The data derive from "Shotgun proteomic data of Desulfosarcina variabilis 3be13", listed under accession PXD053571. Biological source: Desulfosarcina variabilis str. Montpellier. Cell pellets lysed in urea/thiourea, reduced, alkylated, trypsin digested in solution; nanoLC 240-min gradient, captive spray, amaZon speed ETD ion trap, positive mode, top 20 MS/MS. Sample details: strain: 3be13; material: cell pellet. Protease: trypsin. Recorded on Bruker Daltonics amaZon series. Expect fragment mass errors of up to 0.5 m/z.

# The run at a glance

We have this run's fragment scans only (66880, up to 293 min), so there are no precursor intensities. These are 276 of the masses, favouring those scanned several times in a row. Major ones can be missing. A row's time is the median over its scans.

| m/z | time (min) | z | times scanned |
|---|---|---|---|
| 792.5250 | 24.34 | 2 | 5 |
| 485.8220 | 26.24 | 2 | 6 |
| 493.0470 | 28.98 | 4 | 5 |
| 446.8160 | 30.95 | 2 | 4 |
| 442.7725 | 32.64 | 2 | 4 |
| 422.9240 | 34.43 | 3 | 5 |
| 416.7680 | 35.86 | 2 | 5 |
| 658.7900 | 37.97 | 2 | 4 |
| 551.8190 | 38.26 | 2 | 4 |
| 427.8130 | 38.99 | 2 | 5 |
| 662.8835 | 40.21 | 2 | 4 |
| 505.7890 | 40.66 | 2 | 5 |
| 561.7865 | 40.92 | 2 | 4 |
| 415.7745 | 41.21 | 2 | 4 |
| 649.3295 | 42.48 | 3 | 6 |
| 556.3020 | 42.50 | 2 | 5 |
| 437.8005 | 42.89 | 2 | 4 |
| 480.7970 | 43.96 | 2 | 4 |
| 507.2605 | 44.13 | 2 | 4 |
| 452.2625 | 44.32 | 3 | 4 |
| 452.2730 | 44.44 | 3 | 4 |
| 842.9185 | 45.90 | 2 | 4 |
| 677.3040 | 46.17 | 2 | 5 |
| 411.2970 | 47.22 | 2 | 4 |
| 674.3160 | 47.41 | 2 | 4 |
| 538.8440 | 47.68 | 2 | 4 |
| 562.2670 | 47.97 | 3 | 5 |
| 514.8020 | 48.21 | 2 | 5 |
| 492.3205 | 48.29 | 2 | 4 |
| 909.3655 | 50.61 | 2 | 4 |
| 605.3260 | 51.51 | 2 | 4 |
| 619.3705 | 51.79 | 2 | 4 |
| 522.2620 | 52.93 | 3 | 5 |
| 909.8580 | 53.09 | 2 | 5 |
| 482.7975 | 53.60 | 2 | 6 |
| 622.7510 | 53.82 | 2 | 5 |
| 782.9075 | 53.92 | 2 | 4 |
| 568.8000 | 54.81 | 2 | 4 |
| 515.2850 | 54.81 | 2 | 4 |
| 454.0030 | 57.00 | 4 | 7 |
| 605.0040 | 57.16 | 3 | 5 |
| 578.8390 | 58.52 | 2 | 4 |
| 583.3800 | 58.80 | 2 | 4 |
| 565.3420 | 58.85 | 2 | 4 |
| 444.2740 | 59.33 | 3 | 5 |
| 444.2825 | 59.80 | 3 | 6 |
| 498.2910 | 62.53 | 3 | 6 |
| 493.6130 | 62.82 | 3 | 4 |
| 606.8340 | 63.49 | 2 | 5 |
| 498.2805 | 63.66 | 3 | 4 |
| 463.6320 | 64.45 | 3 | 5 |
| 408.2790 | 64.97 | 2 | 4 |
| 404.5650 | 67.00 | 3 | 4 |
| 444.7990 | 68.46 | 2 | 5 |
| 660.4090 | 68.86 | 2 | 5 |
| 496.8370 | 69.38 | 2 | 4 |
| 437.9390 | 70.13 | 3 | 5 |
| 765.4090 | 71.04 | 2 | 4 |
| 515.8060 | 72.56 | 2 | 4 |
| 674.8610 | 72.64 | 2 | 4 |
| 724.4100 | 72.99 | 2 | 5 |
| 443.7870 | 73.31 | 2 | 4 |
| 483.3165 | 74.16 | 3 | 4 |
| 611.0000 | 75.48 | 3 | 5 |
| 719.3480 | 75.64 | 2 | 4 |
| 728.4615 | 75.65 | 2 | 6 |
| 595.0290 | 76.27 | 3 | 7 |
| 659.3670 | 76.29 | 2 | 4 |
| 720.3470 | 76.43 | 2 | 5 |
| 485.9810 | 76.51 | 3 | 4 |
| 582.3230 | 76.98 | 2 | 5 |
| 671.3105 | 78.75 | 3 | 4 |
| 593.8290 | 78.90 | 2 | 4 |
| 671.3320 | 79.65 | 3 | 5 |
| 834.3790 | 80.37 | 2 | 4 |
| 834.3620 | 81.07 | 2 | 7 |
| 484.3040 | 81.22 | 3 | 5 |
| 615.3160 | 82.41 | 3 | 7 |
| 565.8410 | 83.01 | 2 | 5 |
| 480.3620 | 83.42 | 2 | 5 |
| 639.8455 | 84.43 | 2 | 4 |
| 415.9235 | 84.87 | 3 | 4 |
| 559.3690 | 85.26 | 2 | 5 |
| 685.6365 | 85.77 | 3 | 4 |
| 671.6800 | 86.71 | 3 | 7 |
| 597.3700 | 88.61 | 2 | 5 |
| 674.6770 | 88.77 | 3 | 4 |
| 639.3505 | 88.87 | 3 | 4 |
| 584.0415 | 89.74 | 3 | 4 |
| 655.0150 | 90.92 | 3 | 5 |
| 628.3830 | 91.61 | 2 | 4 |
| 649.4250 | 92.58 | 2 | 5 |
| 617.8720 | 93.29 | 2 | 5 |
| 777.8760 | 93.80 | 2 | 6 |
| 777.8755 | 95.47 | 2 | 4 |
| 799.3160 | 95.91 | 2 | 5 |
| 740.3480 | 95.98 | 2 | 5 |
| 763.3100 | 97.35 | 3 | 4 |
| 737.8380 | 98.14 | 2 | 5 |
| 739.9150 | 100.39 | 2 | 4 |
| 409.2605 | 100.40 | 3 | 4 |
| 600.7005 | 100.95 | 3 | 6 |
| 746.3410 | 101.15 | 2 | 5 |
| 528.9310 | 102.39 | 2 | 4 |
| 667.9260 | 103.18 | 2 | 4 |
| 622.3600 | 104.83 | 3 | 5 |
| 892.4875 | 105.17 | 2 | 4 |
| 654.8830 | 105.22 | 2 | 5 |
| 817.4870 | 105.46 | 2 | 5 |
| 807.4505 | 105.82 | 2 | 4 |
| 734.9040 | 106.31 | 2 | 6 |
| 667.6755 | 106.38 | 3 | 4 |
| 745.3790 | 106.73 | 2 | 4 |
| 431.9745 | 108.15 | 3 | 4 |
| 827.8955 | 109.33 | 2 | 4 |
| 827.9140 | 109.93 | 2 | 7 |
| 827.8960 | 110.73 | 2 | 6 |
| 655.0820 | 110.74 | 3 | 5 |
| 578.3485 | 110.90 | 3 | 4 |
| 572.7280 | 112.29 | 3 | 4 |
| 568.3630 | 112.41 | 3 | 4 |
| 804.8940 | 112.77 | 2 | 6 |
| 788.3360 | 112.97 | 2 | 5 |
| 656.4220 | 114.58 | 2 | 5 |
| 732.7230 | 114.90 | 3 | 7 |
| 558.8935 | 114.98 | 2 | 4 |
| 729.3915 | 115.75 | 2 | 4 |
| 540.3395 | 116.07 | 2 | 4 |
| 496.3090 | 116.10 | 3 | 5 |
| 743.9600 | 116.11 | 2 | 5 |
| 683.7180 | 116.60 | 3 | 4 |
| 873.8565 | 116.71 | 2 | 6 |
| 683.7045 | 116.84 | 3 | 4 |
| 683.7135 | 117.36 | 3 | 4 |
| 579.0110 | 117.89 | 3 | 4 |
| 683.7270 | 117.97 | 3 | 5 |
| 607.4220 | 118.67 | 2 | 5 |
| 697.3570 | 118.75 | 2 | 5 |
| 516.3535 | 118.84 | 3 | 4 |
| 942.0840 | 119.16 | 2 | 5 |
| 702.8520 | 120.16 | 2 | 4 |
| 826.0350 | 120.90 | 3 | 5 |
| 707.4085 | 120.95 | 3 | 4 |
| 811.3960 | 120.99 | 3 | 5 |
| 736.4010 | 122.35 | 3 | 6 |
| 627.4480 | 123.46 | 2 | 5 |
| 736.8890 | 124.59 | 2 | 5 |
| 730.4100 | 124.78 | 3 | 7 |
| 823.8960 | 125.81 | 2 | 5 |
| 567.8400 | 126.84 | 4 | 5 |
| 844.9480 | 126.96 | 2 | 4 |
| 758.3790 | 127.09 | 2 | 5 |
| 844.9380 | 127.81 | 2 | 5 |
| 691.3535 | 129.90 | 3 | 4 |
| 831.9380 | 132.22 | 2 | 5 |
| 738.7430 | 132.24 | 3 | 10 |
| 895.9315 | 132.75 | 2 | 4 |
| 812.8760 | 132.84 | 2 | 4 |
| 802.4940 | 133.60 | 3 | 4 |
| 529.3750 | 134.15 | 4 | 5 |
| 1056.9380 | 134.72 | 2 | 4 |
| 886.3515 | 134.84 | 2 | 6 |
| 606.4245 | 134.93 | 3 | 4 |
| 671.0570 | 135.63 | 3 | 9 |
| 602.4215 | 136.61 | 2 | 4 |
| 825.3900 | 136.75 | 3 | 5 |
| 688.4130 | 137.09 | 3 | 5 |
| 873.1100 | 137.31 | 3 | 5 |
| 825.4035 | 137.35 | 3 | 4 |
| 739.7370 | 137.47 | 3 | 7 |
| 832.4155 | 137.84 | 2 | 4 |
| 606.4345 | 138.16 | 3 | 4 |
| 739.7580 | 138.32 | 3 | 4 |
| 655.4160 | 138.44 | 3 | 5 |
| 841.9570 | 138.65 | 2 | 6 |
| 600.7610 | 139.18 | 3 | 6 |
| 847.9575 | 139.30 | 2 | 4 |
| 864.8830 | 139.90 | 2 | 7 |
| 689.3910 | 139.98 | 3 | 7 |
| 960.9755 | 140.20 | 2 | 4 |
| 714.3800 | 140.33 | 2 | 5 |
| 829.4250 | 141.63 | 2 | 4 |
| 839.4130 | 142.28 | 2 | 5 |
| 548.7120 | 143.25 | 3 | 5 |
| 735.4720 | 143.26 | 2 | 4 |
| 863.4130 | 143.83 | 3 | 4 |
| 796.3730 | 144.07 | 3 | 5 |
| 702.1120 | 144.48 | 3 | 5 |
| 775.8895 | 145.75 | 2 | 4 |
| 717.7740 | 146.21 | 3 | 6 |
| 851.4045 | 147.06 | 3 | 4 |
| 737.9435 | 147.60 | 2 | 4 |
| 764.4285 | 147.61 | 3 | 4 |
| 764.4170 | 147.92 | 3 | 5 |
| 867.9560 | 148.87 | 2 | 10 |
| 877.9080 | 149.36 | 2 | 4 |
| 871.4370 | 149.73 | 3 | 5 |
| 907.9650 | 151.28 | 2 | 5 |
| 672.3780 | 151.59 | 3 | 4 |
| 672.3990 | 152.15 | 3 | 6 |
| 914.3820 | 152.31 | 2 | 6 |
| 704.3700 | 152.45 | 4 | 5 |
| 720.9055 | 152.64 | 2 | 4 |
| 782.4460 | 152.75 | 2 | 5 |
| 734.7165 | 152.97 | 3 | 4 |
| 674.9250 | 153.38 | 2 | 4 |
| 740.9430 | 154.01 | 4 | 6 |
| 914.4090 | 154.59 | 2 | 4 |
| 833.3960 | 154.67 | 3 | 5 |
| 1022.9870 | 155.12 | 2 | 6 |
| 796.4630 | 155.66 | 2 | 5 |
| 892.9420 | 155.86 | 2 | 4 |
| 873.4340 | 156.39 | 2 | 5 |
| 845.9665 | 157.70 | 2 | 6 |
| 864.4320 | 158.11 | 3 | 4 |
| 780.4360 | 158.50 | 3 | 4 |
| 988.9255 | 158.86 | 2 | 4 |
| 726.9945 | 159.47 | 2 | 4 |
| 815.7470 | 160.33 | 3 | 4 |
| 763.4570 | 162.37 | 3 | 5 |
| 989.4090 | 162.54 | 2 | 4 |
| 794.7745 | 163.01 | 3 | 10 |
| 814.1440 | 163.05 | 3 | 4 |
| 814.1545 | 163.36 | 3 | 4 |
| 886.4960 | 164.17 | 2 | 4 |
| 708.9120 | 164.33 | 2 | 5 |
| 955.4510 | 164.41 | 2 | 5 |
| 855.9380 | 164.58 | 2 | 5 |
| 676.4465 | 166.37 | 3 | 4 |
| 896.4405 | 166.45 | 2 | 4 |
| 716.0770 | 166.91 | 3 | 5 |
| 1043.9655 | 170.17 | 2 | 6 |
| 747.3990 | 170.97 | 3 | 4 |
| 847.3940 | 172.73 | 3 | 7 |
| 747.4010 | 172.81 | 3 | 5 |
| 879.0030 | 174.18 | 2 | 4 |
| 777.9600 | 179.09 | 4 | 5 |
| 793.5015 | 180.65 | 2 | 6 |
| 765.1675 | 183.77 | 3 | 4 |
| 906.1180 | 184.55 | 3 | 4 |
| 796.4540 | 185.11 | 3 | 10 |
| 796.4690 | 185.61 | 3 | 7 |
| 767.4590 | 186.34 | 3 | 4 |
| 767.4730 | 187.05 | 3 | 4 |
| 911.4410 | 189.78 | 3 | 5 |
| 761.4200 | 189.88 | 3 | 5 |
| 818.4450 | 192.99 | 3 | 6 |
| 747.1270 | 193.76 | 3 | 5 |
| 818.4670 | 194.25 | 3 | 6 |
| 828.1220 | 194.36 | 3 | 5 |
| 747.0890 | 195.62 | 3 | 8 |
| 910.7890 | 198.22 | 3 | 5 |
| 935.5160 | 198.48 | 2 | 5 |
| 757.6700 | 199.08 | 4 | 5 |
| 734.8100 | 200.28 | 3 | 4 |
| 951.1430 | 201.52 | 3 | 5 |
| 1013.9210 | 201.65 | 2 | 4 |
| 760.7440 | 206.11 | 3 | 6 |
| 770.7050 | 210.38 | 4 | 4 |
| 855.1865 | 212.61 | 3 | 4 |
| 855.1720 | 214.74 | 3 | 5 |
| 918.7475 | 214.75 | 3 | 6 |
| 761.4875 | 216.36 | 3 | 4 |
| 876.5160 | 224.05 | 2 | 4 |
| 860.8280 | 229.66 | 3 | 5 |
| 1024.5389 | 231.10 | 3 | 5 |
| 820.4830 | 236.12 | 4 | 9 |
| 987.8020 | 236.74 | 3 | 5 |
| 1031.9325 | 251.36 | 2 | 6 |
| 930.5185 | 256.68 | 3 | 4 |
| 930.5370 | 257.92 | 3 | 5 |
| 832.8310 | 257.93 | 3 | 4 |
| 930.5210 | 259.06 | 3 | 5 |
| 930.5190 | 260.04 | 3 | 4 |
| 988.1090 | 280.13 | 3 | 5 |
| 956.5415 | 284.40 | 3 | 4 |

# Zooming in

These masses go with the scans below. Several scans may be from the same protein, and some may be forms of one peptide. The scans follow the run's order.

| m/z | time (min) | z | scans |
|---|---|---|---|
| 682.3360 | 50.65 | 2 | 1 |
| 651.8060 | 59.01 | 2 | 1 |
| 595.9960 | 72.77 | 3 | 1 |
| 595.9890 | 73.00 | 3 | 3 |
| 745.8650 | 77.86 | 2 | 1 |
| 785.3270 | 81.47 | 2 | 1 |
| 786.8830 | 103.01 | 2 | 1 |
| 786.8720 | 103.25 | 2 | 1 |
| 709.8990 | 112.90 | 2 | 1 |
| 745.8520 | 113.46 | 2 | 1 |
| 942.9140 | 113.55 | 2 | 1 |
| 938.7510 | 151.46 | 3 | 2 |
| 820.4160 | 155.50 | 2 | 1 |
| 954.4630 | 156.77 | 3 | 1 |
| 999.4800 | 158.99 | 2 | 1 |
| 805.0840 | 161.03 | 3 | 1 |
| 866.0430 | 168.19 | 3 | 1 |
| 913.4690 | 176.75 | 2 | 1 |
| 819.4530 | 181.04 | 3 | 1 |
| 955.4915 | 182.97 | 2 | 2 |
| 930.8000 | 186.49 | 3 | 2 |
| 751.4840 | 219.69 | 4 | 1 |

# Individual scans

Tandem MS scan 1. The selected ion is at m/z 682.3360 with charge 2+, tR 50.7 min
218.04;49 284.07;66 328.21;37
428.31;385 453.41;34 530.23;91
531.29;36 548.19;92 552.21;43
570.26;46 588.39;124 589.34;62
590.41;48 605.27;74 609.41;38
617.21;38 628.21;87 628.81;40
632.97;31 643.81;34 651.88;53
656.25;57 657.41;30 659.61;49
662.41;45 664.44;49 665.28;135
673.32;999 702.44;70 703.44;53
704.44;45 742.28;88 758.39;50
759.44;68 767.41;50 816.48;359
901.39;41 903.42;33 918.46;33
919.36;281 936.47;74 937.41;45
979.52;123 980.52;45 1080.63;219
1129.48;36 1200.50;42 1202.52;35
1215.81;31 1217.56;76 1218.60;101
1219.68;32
Labelled peaks: 428.31 y4; 588.39 y5; 702.44 y6; 816.48 y7; 979.52 y8; 1080.63 y9; 284.07 b3; 548.19 b5; 662.41 b6; 936.47 b8; 1217.56 b11; 530.23 b5-H2O; 758.39 b7-H2O; 759.44 b7-NH3; 918.46 b8-H2O; 919.36 b8-NH3; 1129.48 b10-NH3; 1200.50 b11-NH3; 673.32 parent-H2O^2+; 589.34 y5 isotope; 937.41 b8 isotope; 980.52 y8 isotope
Proposed sequence: GPETYNNC(cam)PIAK - confident, 99%
Source protein: Periplasmic [NiFe] hydrogenase small subunit 1 (hynB1, A0A5K7Z605, Desulfosarcina widdelii)

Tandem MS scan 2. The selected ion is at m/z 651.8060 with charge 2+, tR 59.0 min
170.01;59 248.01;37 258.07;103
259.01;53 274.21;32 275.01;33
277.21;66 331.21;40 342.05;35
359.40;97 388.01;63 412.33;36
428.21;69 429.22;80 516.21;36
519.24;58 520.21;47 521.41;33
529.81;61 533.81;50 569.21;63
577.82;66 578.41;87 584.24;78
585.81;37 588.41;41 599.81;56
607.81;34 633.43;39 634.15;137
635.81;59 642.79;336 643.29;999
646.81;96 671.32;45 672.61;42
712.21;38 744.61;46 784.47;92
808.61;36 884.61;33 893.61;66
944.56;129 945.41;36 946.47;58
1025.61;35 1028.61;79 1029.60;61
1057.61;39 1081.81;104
Labelled peaks: 412.33 y3; 584.24 y5; 671.32 y6; 784.47 y7; 944.56 y8; 1057.61 y9; 359.40 b3; 519.24 b4; 1028.61 b9; 258.07 y2-NH3; 331.21 a3; 643.29 parent-H2O^2+; 945.41 y8 isotope; 1029.60 b9 isotope
Proposed sequence: NMLC(cam)LSGDHQK - confident, 99%
Source protein: Methylenetetrahydrofolate reductase (DSCW_42070, A0A5K7Z7R8, Desulfosarcina widdelii)

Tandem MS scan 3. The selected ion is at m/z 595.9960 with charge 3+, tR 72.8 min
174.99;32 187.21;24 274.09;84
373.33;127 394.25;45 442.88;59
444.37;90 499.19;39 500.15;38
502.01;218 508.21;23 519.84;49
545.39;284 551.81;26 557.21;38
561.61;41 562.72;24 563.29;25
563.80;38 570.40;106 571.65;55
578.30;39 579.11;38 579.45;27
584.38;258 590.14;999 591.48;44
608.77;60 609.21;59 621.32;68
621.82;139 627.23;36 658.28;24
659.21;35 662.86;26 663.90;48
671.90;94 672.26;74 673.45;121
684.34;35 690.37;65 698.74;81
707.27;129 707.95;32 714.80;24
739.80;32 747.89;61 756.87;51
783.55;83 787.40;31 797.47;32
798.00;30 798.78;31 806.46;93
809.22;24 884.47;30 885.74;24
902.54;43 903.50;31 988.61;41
Labelled peaks: 274.09 y2; 373.33 y3; 187.21 y3^2+; 444.37 y4; 545.39 y5; 673.45 y6; 902.54 y8; 551.81 y10^2+; 570.40 b6; 684.34 b7; 783.55 b8; 671.90 b13^2+; 707.27 b14^2+; 806.46 b16^2+; 698.74 b14-H2O^2+ or b14-NH3^2+; 590.14 parent-H2O^3+; 903.50 y8 isotope
Proposed sequence: GKVDAVNVTDNQTAVVR - confident, 99%
Source protein: Methylenetetrahydrofolate reductase (DSCW_42070, A0A5K7Z7R8, Desulfosarcina widdelii)

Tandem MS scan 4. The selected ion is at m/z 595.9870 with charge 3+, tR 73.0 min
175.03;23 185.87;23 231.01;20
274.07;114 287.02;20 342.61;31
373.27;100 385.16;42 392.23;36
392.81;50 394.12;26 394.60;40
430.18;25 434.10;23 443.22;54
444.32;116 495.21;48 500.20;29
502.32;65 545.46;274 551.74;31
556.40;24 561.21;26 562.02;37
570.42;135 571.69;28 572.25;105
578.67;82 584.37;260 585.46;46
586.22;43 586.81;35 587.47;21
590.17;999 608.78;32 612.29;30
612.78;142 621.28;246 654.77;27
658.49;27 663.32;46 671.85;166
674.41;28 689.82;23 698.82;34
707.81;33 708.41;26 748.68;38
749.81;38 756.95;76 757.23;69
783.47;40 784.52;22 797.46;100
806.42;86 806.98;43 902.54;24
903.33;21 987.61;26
The same precursor as scan 3 and at about the same time. Recurring here: that scan's b8, b13^2+, b16^2+, y2, y3, y4, y5 and y8.
Labelled peaks: 175.03 y1; 274.07 y2; 373.27 y3; 444.32 y4; 545.46 y5; 902.54 y8; 502.32 y9^2+; 658.49 y12^2+; 570.42 b6; 783.47 b8; 392.23 b8^2+; 621.28 b12^2+; 671.85 b13^2+; 756.95 b15^2+; 806.42 b16^2+; 797.46 b16-H2O^2+; 612.78 b12-NH3^2+ or b12-H2O^2+; 590.17 parent-H2O^3+; 784.52 b8 isotope
Proposed sequence: GKVDAVNVTDNQTAVVR - confident, 99%
Source protein: Methylenetetrahydrofolate reductase (DSCW_42070, A0A5K7Z7R8, Desulfosarcina widdelii)

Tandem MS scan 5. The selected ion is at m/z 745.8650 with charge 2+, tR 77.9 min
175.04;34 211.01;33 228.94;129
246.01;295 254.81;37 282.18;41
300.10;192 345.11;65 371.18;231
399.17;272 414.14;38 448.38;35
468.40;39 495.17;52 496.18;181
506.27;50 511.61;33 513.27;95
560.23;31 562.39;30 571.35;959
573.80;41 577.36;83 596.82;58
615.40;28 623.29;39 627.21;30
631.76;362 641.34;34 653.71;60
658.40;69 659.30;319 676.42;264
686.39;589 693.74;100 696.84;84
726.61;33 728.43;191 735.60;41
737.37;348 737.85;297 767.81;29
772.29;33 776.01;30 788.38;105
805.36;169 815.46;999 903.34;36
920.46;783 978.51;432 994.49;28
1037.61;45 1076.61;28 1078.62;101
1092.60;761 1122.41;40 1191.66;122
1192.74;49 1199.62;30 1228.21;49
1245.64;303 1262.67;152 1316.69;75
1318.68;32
Labelled peaks: 175.04 y1; 246.01 y2; 571.35 y5; 686.39 y6; 815.46 y7; 978.51 y8; 1092.60 y9; 1191.66 y10; 1262.67 y11; 631.76 y11^2+; 300.10 b3; 513.27 b5; 676.42 b6; 805.36 b7; 920.46 b8; 1245.64 b11; 1316.69 b12; 282.18 b3-H2O; 495.17 b5-H2O; 496.18 b5-NH3; 658.40 b6-H2O; 788.38 b7-NH3; 903.34 b8-NH3; 371.18 a4; 399.17 b4 or y7-H2O^2+; 1192.74 y10 isotope
Proposed sequence: VEAVNYEDPEVAR - confident, 99%
Source protein: Transcription termination factor Rho (rho_2, A0A5K8A2K6, Desulfosarcina ovata)

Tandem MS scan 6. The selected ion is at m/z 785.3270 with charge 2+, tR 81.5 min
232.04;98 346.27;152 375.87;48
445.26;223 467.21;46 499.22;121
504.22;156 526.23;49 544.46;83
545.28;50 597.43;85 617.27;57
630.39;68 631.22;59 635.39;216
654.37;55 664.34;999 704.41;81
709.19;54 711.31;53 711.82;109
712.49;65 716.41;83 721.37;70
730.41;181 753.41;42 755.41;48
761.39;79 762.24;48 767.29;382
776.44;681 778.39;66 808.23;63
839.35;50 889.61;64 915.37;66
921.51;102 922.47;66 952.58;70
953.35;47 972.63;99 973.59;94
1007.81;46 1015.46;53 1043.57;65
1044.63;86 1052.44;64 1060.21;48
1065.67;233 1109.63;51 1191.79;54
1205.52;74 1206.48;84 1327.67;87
Labelled peaks: 232.04 y2; 346.27 y3; 445.26 y4; 544.46 y5; 704.41 y6; 761.39 y7; 921.51 y8; 1052.44 y9; 1109.63 y10; 635.39 y11^2+; 808.23 b7; 499.22 b5-H2O; 630.39 b6-H2O; 1205.52 b11-H2O; 1206.48 b11-NH3; 762.24 y7 isotope; 922.47 y8 isotope
Proposed sequence: EGIC(cam)GMC(cam)GC(cam)VVNGR selected as M+1 - confident, 99%
Source protein: Succinate dehydrogenase (DSCO28_22290, A0A5K7ZRH7, Desulfosarcina ovata)

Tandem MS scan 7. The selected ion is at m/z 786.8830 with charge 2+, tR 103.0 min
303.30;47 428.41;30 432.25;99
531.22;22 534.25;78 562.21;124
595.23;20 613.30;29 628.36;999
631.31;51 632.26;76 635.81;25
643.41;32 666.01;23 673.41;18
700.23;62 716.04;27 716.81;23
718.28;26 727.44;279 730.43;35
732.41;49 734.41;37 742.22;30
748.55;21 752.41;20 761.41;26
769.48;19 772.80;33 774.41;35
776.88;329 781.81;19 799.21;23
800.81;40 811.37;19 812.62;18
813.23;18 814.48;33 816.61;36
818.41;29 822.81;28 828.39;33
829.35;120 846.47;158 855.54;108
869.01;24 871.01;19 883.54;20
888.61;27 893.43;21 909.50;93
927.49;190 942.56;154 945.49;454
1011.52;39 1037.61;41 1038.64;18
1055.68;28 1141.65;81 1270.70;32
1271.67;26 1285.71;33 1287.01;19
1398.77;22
Labelled peaks: 303.30 y2; 432.25 y3; 531.22 y4; 628.36 y5; 727.44 y6; 855.54 y7; 428.41 y7^2+; 942.56 y8; 1055.68 y9; 1285.71 y11; 643.41 y11^2+; 631.31 b5; 718.28 b6; 846.47 b7; 945.49 b8; 1141.65 b10; 1270.70 b11; 1398.77 b12; 1037.61 y9-H2O; 613.30 b5-H2O; 828.39 b7-H2O; 829.35 b7-NH3; 927.49 b8-H2O; 818.41 a7; 1271.67 b11 isotope
Proposed sequence: WTDDLSQVPVEQR - confident, 99%
Source protein: DUF4124 domain-containing protein (DSCW_15400, A0A5K7Z201, Desulfosarcina widdelii)

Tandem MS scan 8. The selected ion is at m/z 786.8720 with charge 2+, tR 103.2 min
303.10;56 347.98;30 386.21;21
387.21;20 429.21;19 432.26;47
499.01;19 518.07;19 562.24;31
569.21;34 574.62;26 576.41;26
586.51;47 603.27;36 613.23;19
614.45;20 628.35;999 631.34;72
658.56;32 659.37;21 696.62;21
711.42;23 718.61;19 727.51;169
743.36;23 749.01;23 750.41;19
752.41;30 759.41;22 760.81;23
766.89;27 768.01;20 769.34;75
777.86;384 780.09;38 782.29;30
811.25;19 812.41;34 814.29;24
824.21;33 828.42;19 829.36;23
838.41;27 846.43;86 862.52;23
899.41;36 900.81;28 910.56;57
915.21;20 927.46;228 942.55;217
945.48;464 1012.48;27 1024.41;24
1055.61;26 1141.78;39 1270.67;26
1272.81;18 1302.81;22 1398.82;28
Same precursor as scan 7 and at about the same time. Recurring here: scan 7's b11, b12, y2, y3, y5, y6, y8 and y9.
Labelled peaks: 303.10 y2; 432.26 y3; 628.35 y5; 727.51 y6; 942.55 y8; 1055.61 y9; 631.34 b5; 846.43 b7; 945.48 b8; 1270.67 b11; 1398.82 b12; 838.41 y7-NH3; 386.21 b3-NH3; 828.42 b7-H2O; 829.36 b7-NH3; 927.46 b8-H2O; 603.27 a5; 777.86 parent-H2O^2+
Proposed sequence: WTDDLSQVPVEQR - confident, 99%
Source protein: DUF4124 domain-containing protein (DSCW_15400, A0A5K7Z201, Desulfosarcina widdelii)

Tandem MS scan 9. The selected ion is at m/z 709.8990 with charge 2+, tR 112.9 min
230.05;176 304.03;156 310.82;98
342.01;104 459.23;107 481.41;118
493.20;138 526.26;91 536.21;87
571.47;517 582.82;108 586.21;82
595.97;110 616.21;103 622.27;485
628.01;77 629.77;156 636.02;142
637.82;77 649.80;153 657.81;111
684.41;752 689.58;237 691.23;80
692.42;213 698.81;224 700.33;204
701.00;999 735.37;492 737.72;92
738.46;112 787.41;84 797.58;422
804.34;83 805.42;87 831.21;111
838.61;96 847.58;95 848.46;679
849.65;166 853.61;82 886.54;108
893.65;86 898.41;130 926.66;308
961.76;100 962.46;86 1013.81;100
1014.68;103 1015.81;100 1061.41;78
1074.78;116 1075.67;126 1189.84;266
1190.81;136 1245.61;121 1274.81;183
Labelled peaks: 493.20 y4; 622.27 y5; 735.37 y6; 848.46 y7; 961.76 y8; 481.41 y8^2+; 1074.78 y9; 1189.84 y10; 230.05 b2; 571.47 b5; 684.41 b6; 797.58 b7; 926.66 b8; 628.01 b11-H2O^2+; 701.00 parent-H2O^2+; 849.65 y7 isotope; 1190.81 y10 isotope
Proposed sequence: TKDLLILESQMK - confident, 99%
Source protein: Ferredoxin-NADP+ reductase subunit alpha (DSCW_35290, A0A5K7Z283, Desulfosarcina widdelii)

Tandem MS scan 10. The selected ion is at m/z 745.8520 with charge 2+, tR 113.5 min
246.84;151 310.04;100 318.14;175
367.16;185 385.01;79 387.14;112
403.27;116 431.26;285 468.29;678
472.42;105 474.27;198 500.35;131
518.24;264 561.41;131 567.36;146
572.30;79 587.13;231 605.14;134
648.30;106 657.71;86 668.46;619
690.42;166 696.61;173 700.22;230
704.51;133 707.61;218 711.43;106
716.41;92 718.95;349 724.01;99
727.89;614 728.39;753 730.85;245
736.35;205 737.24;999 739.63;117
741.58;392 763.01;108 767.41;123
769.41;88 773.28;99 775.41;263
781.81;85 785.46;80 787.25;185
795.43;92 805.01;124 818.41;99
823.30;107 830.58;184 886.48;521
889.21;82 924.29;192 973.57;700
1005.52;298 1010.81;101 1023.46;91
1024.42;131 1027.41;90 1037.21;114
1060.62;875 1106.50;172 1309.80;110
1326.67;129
Labelled peaks: 367.16 y3; 468.29 y4; 567.36 y5; 668.46 y6; 886.48 y8; 973.57 y9; 1060.62 y10; 318.14 b3; 431.26 b4; 518.24 b5; 736.35 b7; 823.30 b8; 924.29 b9; 1023.46 b10; 500.35 b5-H2O; 1005.52 b10-H2O; 1106.50 b11-H2O; 1326.67 b13-H2O; 403.27 a4; 795.43 a8; 737.24 parent-H2O^2+
Proposed sequence: MDALSSMSTVTGYK - confident, 99%
Source protein: proton-translocating NAD(P)(+) transhydrogenase (pntA, A0A5K7YXW0, Desulfosarcina widdelii)

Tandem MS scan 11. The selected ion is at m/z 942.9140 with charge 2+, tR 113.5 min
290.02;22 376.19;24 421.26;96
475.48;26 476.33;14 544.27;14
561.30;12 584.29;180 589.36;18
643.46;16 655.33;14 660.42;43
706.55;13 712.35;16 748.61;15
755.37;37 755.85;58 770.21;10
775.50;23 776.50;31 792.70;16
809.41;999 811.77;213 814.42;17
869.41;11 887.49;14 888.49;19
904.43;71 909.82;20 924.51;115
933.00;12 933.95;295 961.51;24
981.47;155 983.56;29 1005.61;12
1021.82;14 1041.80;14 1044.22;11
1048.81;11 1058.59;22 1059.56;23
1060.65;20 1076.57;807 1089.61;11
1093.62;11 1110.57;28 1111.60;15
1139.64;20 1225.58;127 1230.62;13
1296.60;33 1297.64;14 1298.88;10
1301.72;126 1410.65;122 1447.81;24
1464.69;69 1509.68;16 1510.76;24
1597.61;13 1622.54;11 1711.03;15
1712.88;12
Labelled peaks: 421.26 y3; 584.29 y4; 655.33 y5; 712.35 y6; 809.41 y7; 924.51 y8; 981.47 y9; 1110.57 y10; 1225.58 y11; 1296.60 y12; 1410.65 y13; 755.37 y14^2+; 811.77 y15^2+; 376.19 b3; 475.48 b4; 660.42 b6; 775.50 b7; 904.43 b8; 961.51 b9; 1076.57 b10; 1230.62 b12; 1301.72 b13; 1464.69 b14; 643.46 b6-NH3; 1058.59 b10-H2O; 1059.56 b10-NH3; 1447.81 b14-NH3; 933.95 parent-H2O^2+; 1060.65 b10-NH3 isotope; 1111.60 y10 isotope; 1297.64 y12 isotope
Proposed sequence: YVIVNADEGDPGAYMDR - confident, 99%
Source protein: NADH-quinone oxidoreductase subunit F (DSCO28_20310, A0A5K8A0T3, Desulfosarcina ovata)

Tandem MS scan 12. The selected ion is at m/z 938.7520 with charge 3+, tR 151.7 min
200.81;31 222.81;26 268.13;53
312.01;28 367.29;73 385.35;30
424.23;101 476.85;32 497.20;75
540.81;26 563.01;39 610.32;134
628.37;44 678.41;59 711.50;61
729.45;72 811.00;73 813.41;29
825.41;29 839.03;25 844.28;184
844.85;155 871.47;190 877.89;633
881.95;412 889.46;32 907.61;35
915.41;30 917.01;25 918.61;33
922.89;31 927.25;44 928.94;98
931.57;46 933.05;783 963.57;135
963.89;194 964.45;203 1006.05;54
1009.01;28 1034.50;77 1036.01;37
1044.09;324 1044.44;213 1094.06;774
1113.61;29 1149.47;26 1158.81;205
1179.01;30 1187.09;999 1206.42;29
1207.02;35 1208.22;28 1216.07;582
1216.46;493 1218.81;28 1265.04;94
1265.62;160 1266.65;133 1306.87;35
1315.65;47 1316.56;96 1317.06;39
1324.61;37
Labelled peaks: 200.81 y3^2+; 540.81 y9^2+; 678.41 y11^2+; 881.95 y14^2+; 963.89 y15^2+; 1094.06 y17^2+; 1158.81 y18^2+; 1187.09 y19^2+; 1265.04 y21^2+; 1315.65 y22^2+; 877.89 y22^3+; 385.35 b4; 628.37 b7; 729.45 b8; 889.46 b9; 268.13 b3-H2O; 367.29 b4-H2O; 424.23 b5-H2O; 610.32 b7-H2O; 871.47 b9-H2O
Proposed sequence: AITVGGETC(cam)YPFYQFEGEMPHKPR - confident, 99%
Source protein: a variant or close relative of CO dehydrogenase/acetyl-CoA synthase delta subunit TIM barrel domain-containing protein (DSCO28_59750, A0A5K7ZYR5, Desulfosarcina ovata)

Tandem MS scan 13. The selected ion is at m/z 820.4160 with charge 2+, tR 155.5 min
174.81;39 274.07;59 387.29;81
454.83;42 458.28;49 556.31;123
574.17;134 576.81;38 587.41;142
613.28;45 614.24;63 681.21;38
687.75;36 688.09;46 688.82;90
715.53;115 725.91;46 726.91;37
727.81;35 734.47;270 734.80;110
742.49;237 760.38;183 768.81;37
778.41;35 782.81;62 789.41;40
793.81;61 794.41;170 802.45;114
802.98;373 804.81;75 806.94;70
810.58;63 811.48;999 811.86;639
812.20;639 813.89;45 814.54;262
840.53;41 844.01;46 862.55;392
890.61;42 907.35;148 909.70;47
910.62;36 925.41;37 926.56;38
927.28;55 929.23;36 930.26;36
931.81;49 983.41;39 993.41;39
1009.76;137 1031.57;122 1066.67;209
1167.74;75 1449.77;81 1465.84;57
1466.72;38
Labelled peaks: 387.29 y3; 458.28 y4; 587.41 y5; 715.53 y6; 862.55 y7; 1009.76 y8; 1066.67 y9; 1167.74 y10; 734.47 y12^2+; 574.17 b5; 778.41 b7; 925.41 b8; 1465.84 b13; 1449.77 y12-H2O; 556.31 b5-H2O; 613.28 b6-H2O; 614.24 b6-NH3; 760.38 b7-H2O; 907.35 b8-H2O; 811.48 parent-H2O^2+; 1466.72 b13 isotope
Proposed sequence: ATWNTGFFQEALVR - confident, 99%
Source protein: Glycine betaine ABC transporter substrate-binding protein (proX, A0A5K7YYI8, Desulfosarcina widdelii)

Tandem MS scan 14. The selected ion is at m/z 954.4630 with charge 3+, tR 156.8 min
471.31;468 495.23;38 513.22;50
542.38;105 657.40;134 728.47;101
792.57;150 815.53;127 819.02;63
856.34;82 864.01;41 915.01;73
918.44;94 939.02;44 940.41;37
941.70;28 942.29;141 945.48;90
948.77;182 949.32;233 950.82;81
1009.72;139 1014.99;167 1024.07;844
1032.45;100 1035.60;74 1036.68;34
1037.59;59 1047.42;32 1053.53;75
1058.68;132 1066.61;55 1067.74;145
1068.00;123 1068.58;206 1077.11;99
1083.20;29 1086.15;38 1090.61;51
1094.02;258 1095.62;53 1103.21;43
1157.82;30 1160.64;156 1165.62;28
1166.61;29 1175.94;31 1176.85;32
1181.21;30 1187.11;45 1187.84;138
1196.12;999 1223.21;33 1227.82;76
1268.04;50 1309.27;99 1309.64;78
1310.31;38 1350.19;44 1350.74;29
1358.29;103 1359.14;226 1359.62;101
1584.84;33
Labelled peaks: 471.31 y5; 542.38 y6; 657.40 y7; 728.47 y8; 815.53 y9; 1035.60 y11; 1077.11 y22^2+; 513.22 b6; 1009.72 b11; 1227.82 b13; 856.34 b18^2+; 1024.07 b21^2+; 1067.74 b22^2+; 1103.21 b23^2+; 1160.64 b24^2+; 1196.12 b25^2+; 1358.29 b29^2+; 1014.99 b21-H2O^2+; 1058.68 b22-H2O^2+; 1094.02 b23-H2O^2+; 1187.11 b25-H2O^2+; 792.57 b16^2+ or b9-H2O; 948.77 parent-H2O^3+; 1036.68 y11 isotope
Proposed sequence: TIIGGAPVTQAFADQIGADGYSADAPGAVK - fairly confident, 90%
Source protein: Corrinoid methyltransferase (DSCW_34470, A0A5K7Z5M6, Desulfosarcina widdelii)

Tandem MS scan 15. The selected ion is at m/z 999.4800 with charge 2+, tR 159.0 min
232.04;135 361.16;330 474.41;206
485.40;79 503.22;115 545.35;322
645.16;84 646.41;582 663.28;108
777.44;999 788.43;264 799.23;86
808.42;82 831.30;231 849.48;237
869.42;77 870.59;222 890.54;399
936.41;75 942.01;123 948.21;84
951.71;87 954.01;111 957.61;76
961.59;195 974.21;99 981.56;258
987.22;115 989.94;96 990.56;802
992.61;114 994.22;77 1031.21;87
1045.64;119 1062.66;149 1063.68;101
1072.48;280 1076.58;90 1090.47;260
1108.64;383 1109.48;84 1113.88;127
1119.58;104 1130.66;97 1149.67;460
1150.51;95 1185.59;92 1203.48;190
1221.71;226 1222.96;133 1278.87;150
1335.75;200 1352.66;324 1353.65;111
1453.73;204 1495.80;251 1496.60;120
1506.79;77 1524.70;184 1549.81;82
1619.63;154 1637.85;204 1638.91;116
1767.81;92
Labelled peaks: 361.16 y3; 474.41 y4; 545.35 y5; 646.41 y6; 777.44 y7; 890.54 y8; 961.59 y9; 1062.66 y10; 1149.67 y11; 1335.75 y13; 1495.80 y14; 503.22 b6; 663.28 b7; 849.48 b9; 936.41 b10; 1108.64 b12; 1221.71 b13; 1352.66 b14; 1453.73 b15; 1524.70 b16; 1637.85 b17; 1045.64 y10-NH3; 485.40 b6-H2O; 1090.47 b12-H2O; 1506.79 b16-H2O; 990.56 parent-H2O^2+; 1063.68 y10 isotope; 1109.48 b12 isotope; 1150.51 y11 isotope; 1353.65 b14 isotope; 1638.91 b17 isotope
Proposed sequence: GAGAFVC(cam)GESTALMTALEGR - confident, 99%
Source protein: NADH-quinone oxidoreductase subunit F (DSCO28_20310, A0A5K8A0T3, Desulfosarcina ovata)

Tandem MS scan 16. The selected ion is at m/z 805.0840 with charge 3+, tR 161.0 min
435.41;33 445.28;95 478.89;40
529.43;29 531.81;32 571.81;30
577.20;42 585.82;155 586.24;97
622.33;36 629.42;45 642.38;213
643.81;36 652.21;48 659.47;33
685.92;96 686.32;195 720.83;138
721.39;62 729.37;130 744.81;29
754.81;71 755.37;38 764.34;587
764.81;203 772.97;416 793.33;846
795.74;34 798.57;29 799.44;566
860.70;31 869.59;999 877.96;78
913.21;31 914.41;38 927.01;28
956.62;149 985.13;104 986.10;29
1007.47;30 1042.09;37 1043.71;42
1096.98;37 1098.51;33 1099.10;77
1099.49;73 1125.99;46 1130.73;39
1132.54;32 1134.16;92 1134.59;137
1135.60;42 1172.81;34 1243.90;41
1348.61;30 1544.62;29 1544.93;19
Labelled peaks: 445.28 y4; 659.47 y6; 869.59 y8; 435.41 y8^2+; 956.62 y9; 478.89 y9^2+; 1043.71 y10; 1130.73 y11; 1243.90 y12; 622.33 y12^2+; 629.42 b8; 529.43 b12^2+; 585.82 b13^2+; 686.32 b15^2+; 729.37 b16^2+; 1544.62 b17; 772.97 b17^2+; 877.96 b19^2+; 985.13 b21^2+; 1042.09 b22^2+; 1134.16 b24^2+; 642.38 b14^2+ or y6-NH3; 720.83 b16-H2O^2+ or b16-NH3^2+; 799.44 parent-H2O^3+
Proposed sequence: GIGAAAMGYGHAIISSSPIDVNLAK - confident, 99%
Source protein: CO dehydrogenase/acetyl-CoA synthase delta subunit TIM barrel domain-containing protein (DSCO28_59750, A0A5K7ZYR5, Desulfosarcina ovata)

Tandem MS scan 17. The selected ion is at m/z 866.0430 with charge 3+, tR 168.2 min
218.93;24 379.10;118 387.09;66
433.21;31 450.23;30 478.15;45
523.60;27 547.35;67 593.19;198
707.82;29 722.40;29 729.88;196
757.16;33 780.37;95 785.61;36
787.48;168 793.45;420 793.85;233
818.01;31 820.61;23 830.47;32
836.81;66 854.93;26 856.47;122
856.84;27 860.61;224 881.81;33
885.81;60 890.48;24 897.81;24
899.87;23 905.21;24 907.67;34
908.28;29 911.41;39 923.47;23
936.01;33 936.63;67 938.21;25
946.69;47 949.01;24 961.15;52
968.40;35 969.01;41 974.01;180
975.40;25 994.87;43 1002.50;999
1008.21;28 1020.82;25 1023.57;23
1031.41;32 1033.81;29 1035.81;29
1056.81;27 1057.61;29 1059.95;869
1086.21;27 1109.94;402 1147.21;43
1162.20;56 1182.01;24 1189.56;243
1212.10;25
Labelled peaks: 923.47 y7; 729.88 y12^2+; 787.48 y13^2+; 974.01 y16^2+; 1002.50 y17^2+; 1059.95 y18^2+; 1109.94 y19^2+; 1189.56 y20^2+; 793.45 y20^3+; 218.93 b2; 379.10 b3; 478.15 b4; 593.19 b5; 1023.57 b9; 780.37 b14^2+; 968.40 b17^2+
Proposed sequence: FAC(cam)VDGPEFDGHQVNFDELMLR - confident, 99%
Source protein: Ferredoxin-NADP+ reductase subunit alpha (DSCW_35290, A0A5K7Z283, Desulfosarcina widdelii)

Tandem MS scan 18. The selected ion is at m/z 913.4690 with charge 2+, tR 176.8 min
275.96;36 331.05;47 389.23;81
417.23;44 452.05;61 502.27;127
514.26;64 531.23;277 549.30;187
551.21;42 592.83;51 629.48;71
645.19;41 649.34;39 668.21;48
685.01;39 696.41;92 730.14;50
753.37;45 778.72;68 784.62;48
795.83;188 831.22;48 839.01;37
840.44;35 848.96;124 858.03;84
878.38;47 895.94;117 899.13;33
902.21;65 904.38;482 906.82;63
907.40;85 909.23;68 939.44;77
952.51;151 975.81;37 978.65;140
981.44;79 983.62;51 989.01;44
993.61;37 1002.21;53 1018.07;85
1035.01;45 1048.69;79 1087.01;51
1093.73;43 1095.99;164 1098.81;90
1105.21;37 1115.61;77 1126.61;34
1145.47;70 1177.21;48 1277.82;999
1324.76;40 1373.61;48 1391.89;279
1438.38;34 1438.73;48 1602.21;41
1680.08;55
Labelled peaks: 389.23 y3; 502.27 y4; 649.34 y5; 778.72 y6; 978.65 y8; 1093.73 y9; 1277.82 y11; 1391.89 y12; 696.41 y12^2+; 549.30 b5; 1048.69 b10; 1324.76 b12; 1680.08 b15; 417.23 b4-H2O; 531.23 b5-H2O; 629.48 b6-NH3; 907.40 a9; 904.38 parent-H2O^2+
Proposed sequence: FSSLNPSDSLEFLLEK - confident, 99%
Source protein: Transcription termination factor Rho (rho_2, A0A5K8A2K6, Desulfosarcina ovata)

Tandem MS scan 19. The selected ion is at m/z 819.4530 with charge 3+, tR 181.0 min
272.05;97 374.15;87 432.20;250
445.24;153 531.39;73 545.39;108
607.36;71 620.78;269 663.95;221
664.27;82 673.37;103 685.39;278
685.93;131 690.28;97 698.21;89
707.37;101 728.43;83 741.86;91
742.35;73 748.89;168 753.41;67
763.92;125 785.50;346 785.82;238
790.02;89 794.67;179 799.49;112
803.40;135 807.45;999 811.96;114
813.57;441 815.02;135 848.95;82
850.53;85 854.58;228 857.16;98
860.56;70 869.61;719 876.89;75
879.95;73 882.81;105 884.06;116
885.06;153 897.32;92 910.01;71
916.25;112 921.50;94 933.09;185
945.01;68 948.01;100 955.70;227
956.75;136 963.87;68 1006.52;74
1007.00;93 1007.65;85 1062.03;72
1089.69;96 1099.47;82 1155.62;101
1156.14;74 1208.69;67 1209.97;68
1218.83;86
Labelled peaks: 807.45 y16^2+; 1007.00 y20^2+; 445.24 b4; 742.35 b7; 664.27 b14^2+; 728.43 b15^2+; 763.92 b16^2+; 921.50 b19^2+; 1099.47 b22^2+; 1155.62 b23^2+; 685.39 y6-NH3; 799.49 y7-H2O; 813.57 parent-H2O^3+
Proposed sequence: VTEDPLSTVALGSGKALDSIEILK - tentative, 55%
Source protein: Cell shape-determining protein MreB (mreB-1, A0A5K7ZZG5, Desulfosarcina ovata), if the peptide is right

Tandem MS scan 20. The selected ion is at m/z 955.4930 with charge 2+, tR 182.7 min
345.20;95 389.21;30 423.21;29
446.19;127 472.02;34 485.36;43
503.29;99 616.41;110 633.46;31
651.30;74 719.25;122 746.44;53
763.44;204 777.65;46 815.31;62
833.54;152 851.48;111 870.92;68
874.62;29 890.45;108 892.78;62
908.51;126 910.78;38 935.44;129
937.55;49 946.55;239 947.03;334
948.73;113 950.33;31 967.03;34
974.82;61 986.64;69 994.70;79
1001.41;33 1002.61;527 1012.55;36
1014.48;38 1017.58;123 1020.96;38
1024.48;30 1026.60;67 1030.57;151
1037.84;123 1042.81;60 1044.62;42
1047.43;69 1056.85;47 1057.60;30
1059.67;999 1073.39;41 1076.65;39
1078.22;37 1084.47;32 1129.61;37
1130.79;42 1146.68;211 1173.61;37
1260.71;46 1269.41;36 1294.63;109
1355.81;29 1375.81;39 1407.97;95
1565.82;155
Labelled peaks: 345.20 y3; 446.19 y4; 503.29 y5; 616.41 y6; 763.44 y7; 1002.61 y10; 1059.67 y11; 1146.68 y12; 389.21 b4; 651.30 b6; 851.48 b8; 908.51 b9; 1076.65 b11; 1294.63 b13; 1565.82 b16; 485.36 y5-H2O; 633.46 b6-H2O; 833.54 b8-H2O; 890.45 b9-H2O; 946.55 parent-H2O^2+
Proposed sequence: IGAFFDLSGPAAFIGTPTK - confident, 99%
Source protein: Branched-chain amino acid ABC transporter substrate-binding protein (livK-1, A0A5K7ZAU4, Desulfosarcina widdelii)

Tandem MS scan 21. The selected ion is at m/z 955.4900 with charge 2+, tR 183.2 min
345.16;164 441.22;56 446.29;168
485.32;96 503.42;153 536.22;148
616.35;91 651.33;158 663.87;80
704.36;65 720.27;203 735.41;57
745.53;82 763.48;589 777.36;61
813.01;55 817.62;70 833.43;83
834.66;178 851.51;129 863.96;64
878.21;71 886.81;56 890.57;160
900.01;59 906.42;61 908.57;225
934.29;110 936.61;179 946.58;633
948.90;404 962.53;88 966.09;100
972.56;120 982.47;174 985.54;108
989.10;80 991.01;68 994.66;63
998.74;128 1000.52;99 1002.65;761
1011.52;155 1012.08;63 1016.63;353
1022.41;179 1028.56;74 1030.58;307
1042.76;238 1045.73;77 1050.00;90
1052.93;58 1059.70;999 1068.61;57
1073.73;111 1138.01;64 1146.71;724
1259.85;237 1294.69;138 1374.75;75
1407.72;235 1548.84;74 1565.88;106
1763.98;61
Same precursor as scan 20. Recurring here: scan 20's y3, y4, y5, y6, y7, y10, y11 and y12.
Labelled peaks: 345.16 y3; 446.29 y4; 503.42 y5; 616.35 y6; 763.48 y7; 834.66 y8; 1002.65 y10; 1059.70 y11; 1146.71 y12; 1259.85 y13; 1374.75 y14; 536.22 b5; 651.33 b6; 851.51 b8; 908.57 b9; 1294.69 b13; 1407.72 b14; 1565.88 b16; 1763.98 b18; 485.32 y5-H2O; 745.53 y7-H2O; 817.62 y8-NH3; 985.54 y10-NH3; 1042.76 y11-NH3; 833.43 b8-H2O; 890.57 b9-H2O; 1548.84 b16-NH3; 946.58 parent-H2O^2+
Proposed sequence: IGAFFDLSGPAAFIGTPTK - confident, 99%
Source protein: Branched-chain amino acid ABC transporter substrate-binding protein (livK-1, A0A5K7ZAU4, Desulfosarcina widdelii)

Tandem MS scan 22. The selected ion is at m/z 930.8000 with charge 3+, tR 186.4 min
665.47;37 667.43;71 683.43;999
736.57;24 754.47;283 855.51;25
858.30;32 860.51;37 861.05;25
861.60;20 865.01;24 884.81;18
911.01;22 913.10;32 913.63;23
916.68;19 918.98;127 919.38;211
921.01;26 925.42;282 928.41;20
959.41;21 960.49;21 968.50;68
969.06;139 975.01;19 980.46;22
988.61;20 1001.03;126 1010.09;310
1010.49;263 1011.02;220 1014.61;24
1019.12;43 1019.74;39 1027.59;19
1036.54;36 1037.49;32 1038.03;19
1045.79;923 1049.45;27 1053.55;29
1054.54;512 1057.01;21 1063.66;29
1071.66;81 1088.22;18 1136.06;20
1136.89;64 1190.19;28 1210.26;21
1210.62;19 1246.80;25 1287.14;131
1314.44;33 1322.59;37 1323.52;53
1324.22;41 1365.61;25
Labelled peaks: 683.43 y7; 754.47 y8; 855.51 y9; 1071.66 y11; 1136.06 y22^2+; 667.43 b6; 860.51 b16^2+; 1019.12 b19^2+; 1054.54 b20^2+; 665.47 y7-H2O; 1010.09 b19-H2O^2+; 1045.79 b20-H2O^2+
Proposed sequence: VTTAFFPVGESEVELLESTAPDGPVAK - fairly confident, 90%
Source protein: Methylmalonyl-CoA epimerase (DSCW_45120, A0A5K7Z8S0, Desulfosarcina widdelii)

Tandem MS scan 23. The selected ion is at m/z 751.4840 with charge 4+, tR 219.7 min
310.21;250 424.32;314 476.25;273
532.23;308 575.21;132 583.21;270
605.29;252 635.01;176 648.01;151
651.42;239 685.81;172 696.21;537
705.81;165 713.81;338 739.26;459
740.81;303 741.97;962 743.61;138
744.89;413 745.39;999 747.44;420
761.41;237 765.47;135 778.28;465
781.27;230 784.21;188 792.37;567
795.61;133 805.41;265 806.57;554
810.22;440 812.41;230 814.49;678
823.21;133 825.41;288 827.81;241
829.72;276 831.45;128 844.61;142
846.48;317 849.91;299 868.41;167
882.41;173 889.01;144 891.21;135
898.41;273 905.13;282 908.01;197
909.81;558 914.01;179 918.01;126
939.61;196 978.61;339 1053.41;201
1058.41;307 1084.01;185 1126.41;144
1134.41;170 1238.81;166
Labelled peaks: -
Proposed sequence: no reliable match

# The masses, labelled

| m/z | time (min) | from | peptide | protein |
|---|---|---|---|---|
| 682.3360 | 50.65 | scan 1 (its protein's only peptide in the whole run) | GPETYNNC(cam)PIAK | hynB1 (rests on one peptide) |
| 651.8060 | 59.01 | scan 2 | NMLC(cam)LSGDHQK | Methylenetetrahydrofolate reductase (A0A5K7Z7R8) |
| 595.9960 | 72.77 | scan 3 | GKVDAVNVTDNQTAVVR | Methylenetetrahydrofolate reductase (A0A5K7Z7R8) |
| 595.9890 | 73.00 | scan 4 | GKVDAVNVTDNQTAVVR | Methylenetetrahydrofolate reductase (A0A5K7Z7R8) |
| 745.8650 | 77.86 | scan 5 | VEAVNYEDPEVAR | Transcription termination factor Rho (A0A5K8A2K6) |
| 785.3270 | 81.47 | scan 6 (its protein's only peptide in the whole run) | EGIC(cam)GMC(cam)GC(cam)VVNGR selected as M+1 | Succinate dehydrogenase (A0A5K7ZRH7) (rests on one peptide) |
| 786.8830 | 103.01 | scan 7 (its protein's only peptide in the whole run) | WTDDLSQVPVEQR | DUF4124 domain-containing protein (A0A5K7Z201) (rests on one peptide) |
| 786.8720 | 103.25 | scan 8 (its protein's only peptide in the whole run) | WTDDLSQVPVEQR | DUF4124 domain-containing protein (A0A5K7Z201) (rests on one peptide) |
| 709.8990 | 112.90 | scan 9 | TKDLLILESQMK | Ferredoxin-NADP+ reductase subunit alpha (A0A5K7Z283) |
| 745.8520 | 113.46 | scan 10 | MDALSSMSTVTGYK | pntA |
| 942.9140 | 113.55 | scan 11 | YVIVNADEGDPGAYMDR | NADH-quinone oxidoreductase subunit F (A0A5K8A0T3) |
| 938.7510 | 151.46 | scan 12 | AITVGGETC(cam)YPFYQFEGEMPHKPR | a variant or close relative of CO dehydrogenase/acetyl-CoA synthase delta subunit TIM barrel domain-containing protein (A0A5K7ZYR5) |
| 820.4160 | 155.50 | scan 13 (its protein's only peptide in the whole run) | ATWNTGFFQEALVR | proX (rests on one peptide) |
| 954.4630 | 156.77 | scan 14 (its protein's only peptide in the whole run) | TIIGGAPVTQAFADQIGADGYSADAPGAVK | Corrinoid methyltransferase (A0A5K7Z5M6) (rests on one peptide) |
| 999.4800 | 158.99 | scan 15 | GAGAFVC(cam)GESTALMTALEGR | NADH-quinone oxidoreductase subunit F (A0A5K8A0T3) |
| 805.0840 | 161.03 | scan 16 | GIGAAAMGYGHAIISSSPIDVNLAK | CO dehydrogenase/acetyl-CoA synthase delta subunit TIM barrel domain-containing protein (A0A5K7ZYR5) |
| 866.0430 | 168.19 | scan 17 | FAC(cam)VDGPEFDGHQVNFDELMLR | Ferredoxin-NADP+ reductase subunit alpha (A0A5K7Z283) |
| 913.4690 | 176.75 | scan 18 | FSSLNPSDSLEFLLEK | Transcription termination factor Rho (A0A5K8A2K6) |
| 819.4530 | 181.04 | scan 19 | VTEDPLSTVALGSGKALDSIEILK (uncertain) | mreB-1, if the peptide is right |
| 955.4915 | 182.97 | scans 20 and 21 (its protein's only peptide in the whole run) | IGAFFDLSGPAAFIGTPTK | livK-1 (rests on one peptide) |
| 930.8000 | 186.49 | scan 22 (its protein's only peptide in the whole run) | VTTAFFPVGESEVELLESTAPDGPVAK | Methylmalonyl-CoA epimerase (A0A5K7Z8S0) (rests on one peptide) |
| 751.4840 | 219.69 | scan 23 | no label | - |

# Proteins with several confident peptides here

- Scans 2, 3 and 4: 2 peptides of Methylenetetrahydrofolate reductase (DSCW_42070, A0A5K7Z7R8, Desulfosarcina widdelii). These scans cover residues 47-63 and 108-118 of its 313 residues.
- Scans 5 and 18: 2 peptides of Transcription termination factor Rho (rho_2, A0A5K8A2K6, Desulfosarcina ovata). These scans cover residues 116-128 and 384-399 of its 415 residues.
- Scans 9 and 17: 2 peptides of Ferredoxin-NADP+ reductase subunit alpha (DSCW_35290, A0A5K7Z283, Desulfosarcina widdelii). These scans cover residues 136-147 and 235-256 of its 278 residues.
- Scans 11 and 15: 2 peptides of NADH-quinone oxidoreductase subunit F (DSCO28_20310, A0A5K8A0T3, Desulfosarcina ovata). These scans cover residues 210-226 and 298-317 of its 641 residues.
- Scans 12 and 16: 2 peptides of CO dehydrogenase/acetyl-CoA synthase delta subunit TIM barrel domain-containing protein (DSCO28_59750, A0A5K7ZYR5, Desulfosarcina ovata) or of its close relatives.